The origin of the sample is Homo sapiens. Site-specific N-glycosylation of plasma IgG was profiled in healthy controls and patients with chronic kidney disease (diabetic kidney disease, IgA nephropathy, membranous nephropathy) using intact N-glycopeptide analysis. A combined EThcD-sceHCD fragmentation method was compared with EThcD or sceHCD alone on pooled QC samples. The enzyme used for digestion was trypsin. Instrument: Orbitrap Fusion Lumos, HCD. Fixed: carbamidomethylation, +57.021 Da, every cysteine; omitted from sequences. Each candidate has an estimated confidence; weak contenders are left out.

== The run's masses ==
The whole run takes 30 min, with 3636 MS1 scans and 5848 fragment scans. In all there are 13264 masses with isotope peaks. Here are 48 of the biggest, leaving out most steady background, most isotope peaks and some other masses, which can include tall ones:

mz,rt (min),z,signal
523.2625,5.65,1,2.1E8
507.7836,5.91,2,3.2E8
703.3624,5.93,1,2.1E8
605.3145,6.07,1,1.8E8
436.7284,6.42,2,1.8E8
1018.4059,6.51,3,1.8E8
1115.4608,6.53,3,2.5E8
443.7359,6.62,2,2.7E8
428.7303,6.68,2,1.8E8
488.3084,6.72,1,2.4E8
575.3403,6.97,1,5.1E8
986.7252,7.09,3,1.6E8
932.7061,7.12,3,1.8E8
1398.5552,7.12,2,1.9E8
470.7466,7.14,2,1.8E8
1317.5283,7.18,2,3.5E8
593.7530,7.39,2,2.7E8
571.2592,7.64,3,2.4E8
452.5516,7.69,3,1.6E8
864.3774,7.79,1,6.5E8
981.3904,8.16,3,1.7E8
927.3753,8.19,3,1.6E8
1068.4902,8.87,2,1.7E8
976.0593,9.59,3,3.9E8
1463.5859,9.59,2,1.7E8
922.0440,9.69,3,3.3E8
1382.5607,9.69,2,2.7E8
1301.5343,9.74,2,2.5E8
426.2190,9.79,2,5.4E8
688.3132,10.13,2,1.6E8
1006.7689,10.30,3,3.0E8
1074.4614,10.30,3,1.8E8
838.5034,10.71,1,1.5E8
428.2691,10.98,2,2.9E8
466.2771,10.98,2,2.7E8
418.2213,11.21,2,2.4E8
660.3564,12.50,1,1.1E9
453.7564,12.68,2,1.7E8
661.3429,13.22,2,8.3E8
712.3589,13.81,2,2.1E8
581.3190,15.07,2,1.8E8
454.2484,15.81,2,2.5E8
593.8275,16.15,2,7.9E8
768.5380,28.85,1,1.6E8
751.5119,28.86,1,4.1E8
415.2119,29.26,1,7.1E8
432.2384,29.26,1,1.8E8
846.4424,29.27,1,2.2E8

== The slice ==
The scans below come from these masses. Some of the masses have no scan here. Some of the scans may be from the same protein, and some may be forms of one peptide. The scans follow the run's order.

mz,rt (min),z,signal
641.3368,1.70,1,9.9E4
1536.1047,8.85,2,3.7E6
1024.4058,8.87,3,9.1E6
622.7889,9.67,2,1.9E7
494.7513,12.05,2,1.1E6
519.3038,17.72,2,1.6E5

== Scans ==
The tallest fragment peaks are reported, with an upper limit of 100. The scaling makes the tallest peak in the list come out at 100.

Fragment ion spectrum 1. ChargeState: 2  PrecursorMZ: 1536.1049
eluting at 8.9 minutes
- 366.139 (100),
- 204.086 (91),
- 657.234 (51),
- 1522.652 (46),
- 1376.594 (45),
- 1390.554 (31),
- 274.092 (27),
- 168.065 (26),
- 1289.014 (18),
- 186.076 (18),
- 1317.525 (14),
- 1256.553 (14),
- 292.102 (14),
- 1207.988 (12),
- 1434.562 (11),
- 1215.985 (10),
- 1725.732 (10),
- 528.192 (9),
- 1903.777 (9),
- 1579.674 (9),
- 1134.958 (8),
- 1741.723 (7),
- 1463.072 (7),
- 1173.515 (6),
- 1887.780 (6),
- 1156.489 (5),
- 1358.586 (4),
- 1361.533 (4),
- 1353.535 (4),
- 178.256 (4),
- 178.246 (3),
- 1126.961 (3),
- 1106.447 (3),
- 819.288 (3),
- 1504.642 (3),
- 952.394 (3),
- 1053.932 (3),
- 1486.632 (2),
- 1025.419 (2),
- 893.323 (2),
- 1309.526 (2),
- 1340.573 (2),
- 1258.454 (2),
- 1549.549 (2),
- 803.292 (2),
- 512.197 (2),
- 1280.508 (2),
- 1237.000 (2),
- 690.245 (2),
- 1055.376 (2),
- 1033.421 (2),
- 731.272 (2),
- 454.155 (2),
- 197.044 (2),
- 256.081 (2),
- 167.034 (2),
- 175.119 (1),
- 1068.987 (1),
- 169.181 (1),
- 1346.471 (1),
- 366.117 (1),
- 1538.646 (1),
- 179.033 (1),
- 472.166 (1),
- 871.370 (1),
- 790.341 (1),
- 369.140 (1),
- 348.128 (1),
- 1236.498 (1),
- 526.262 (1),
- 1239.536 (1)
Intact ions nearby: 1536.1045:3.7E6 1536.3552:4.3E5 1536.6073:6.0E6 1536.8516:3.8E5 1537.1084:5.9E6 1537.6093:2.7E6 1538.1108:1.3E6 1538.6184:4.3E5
Proposed peptides: {"EEQYNSTYR with an N-glycan of about 1882 Da, composition not settled": 0.90}
Source protein: Immunoglobulin gamma-1 heavy chain (P0DOX5) (or a close relative)
Explained peaks:
168.07,HexNAc-2H2O oxonium
175.12,y1
186.08,HexNAc-H2O oxonium
204.09,HexNAc oxonium
274.09,NeuAc-H2O oxonium
292.10,NeuAc oxonium
366.14,HexHexNAc oxonium
369.14,b3-18
512.20,HexHexNAcFuc oxonium
526.26,y4
528.19,Hex2HexNAc oxonium
657.23,HexHexNAcNeuAc oxonium
871.37,Y2+Fuc^2+
1538.65,Y1+Fuc
1741.72,Y2+Fuc

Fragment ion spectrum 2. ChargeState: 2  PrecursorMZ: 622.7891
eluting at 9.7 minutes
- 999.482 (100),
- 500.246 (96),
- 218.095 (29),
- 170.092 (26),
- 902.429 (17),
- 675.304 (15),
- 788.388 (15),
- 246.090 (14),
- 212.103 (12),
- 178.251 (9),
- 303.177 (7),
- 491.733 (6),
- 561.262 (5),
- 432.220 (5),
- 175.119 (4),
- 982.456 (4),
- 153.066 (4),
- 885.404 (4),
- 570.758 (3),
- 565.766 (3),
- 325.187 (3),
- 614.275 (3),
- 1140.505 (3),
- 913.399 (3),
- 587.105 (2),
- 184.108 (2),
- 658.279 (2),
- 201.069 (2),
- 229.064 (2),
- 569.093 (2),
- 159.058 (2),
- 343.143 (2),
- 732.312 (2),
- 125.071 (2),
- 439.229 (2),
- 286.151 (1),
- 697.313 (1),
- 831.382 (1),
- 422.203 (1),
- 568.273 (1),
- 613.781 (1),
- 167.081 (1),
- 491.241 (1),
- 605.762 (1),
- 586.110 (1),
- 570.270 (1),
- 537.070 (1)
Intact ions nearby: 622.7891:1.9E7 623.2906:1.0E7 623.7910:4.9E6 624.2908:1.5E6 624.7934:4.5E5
Proposed peptides: {"NMPNLNEEQR": 0.99}
Source protein: Immunoglobulin G-binding protein A (spa, P38507, Staphylococcus aureus), a common contaminant
Explained peaks:
175.12,y1
184.11,PN-28 internal
212.10,PN internal
218.10,a2
229.06,b2-17
246.09,b2
286.15,y2-17
303.18,y2
325.19,PNL internal
343.14,b3
432.22,y3
439.23,PNLN internal
491.24,y8-18^2+
491.73,y8-17^2+
500.25,y8^2+
561.26,y4
565.77,y9^2+
568.27,PNLNE internal
570.27,b5
613.78,parent-18^2+
614.28,parent-17^2+
658.28,y5-17
675.30,y5
697.31,PNLNEE internal
788.39,y6
885.40,y7-17
902.43,y7
982.46,y8-17
999.48,y8

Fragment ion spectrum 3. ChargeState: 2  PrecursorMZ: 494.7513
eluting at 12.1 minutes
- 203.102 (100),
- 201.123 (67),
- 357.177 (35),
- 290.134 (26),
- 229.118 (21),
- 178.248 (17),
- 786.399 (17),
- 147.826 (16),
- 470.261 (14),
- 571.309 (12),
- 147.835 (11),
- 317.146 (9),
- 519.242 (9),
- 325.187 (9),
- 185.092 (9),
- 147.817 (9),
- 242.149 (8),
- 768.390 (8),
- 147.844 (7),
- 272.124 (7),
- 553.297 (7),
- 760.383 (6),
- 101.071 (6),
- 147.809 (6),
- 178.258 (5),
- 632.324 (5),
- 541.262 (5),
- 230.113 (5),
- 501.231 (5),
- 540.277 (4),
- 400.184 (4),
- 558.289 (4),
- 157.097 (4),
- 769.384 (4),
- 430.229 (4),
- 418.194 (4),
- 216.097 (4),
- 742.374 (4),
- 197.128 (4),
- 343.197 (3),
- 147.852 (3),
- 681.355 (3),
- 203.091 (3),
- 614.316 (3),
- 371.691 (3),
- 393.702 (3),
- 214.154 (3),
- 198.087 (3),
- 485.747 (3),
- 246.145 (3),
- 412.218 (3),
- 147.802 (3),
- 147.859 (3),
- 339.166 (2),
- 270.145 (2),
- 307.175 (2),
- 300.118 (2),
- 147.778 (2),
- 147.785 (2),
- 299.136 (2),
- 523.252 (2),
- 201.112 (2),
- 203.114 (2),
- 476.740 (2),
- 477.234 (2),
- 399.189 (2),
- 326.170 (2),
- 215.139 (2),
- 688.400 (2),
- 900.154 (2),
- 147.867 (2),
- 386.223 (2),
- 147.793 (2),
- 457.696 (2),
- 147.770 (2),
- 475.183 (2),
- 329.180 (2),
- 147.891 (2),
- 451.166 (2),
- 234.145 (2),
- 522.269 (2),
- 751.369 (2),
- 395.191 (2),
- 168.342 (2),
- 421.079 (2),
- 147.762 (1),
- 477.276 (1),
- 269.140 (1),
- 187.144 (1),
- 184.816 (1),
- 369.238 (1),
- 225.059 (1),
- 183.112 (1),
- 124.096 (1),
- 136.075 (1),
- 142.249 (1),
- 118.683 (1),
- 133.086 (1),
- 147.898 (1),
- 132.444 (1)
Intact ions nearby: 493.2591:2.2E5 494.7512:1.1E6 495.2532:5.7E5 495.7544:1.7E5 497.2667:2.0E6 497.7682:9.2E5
Proposed peptides: unassigned

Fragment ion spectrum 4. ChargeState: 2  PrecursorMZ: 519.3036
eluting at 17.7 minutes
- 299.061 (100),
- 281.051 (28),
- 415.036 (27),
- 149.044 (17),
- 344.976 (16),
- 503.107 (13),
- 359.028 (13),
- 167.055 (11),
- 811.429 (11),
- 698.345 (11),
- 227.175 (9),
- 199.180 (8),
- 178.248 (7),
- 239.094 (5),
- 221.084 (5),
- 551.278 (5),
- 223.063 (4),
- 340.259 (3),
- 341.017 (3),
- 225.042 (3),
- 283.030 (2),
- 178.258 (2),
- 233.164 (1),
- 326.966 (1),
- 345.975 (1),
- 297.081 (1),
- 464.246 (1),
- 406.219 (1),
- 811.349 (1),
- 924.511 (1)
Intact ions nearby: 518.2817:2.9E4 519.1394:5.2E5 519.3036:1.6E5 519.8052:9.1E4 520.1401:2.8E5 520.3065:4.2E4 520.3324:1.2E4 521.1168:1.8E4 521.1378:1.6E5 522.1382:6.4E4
Proposed peptides: {"ILHLLTQEA": 0.40}
Source protein: Delta-1-pyrroline-5-carboxylate synthase (ALDH18A1, P54886), if the peptide is right
Explained peaks:
199.18,a2
227.18,b2
406.22,y7^2+
811.43,y7
924.51,y8

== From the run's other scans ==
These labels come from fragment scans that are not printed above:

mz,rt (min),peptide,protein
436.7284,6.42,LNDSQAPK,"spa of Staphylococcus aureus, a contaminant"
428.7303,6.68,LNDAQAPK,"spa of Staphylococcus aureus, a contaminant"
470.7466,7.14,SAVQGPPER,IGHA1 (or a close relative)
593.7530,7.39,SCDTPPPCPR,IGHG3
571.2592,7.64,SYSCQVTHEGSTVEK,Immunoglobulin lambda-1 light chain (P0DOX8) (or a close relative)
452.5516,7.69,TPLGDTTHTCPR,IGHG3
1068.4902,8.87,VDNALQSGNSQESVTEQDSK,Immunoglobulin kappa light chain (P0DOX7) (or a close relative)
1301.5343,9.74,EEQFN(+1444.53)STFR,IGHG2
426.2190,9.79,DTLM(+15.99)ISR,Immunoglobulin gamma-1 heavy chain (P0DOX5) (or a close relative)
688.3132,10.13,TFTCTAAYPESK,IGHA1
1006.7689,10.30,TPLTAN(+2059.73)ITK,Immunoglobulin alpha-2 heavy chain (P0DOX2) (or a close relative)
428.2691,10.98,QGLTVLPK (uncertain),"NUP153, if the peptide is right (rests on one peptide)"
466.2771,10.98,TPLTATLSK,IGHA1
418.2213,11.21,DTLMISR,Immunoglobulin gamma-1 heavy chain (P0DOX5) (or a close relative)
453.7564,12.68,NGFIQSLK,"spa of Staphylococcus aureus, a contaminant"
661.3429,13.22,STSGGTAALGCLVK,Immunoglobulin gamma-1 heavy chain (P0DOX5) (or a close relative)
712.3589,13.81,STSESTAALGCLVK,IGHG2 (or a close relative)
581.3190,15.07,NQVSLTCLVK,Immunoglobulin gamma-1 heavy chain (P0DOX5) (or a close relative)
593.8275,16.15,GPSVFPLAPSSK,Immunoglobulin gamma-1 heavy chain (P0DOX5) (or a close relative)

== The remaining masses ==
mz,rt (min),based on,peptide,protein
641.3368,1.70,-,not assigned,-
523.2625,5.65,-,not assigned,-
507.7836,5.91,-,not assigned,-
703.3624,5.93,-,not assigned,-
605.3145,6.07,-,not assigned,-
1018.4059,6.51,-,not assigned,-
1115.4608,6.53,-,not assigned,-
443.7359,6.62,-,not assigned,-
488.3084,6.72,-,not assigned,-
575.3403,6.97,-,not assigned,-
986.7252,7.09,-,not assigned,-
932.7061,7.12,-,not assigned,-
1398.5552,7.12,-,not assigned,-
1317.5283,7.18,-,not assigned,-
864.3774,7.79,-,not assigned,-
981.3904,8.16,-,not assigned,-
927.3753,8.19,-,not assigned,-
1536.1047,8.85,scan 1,"EEQYNSTYR with an N-glycan of about 1882 Da, composition not settled",Immunoglobulin gamma-1 heavy chain (P0DOX5) (or a close relative)
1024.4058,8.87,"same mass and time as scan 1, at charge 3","EEQYNSTYR, glycosylated (about 1882 Da of glycan, composition uncertain)",Immunoglobulin gamma-1 heavy chain (P0DOX5) (or a close relative)
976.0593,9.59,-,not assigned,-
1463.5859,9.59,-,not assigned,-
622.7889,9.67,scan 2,NMPNLNEEQR,"spa of Staphylococcus aureus, a contaminant"
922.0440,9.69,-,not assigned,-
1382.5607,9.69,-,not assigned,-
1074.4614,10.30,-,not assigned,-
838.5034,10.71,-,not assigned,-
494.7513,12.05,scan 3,not assigned,-
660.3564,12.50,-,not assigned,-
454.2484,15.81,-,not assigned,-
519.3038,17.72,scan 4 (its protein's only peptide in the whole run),ILHLLTQEA (only a guess),"ALDH18A1, if the peptide is right (rests on one peptide)"
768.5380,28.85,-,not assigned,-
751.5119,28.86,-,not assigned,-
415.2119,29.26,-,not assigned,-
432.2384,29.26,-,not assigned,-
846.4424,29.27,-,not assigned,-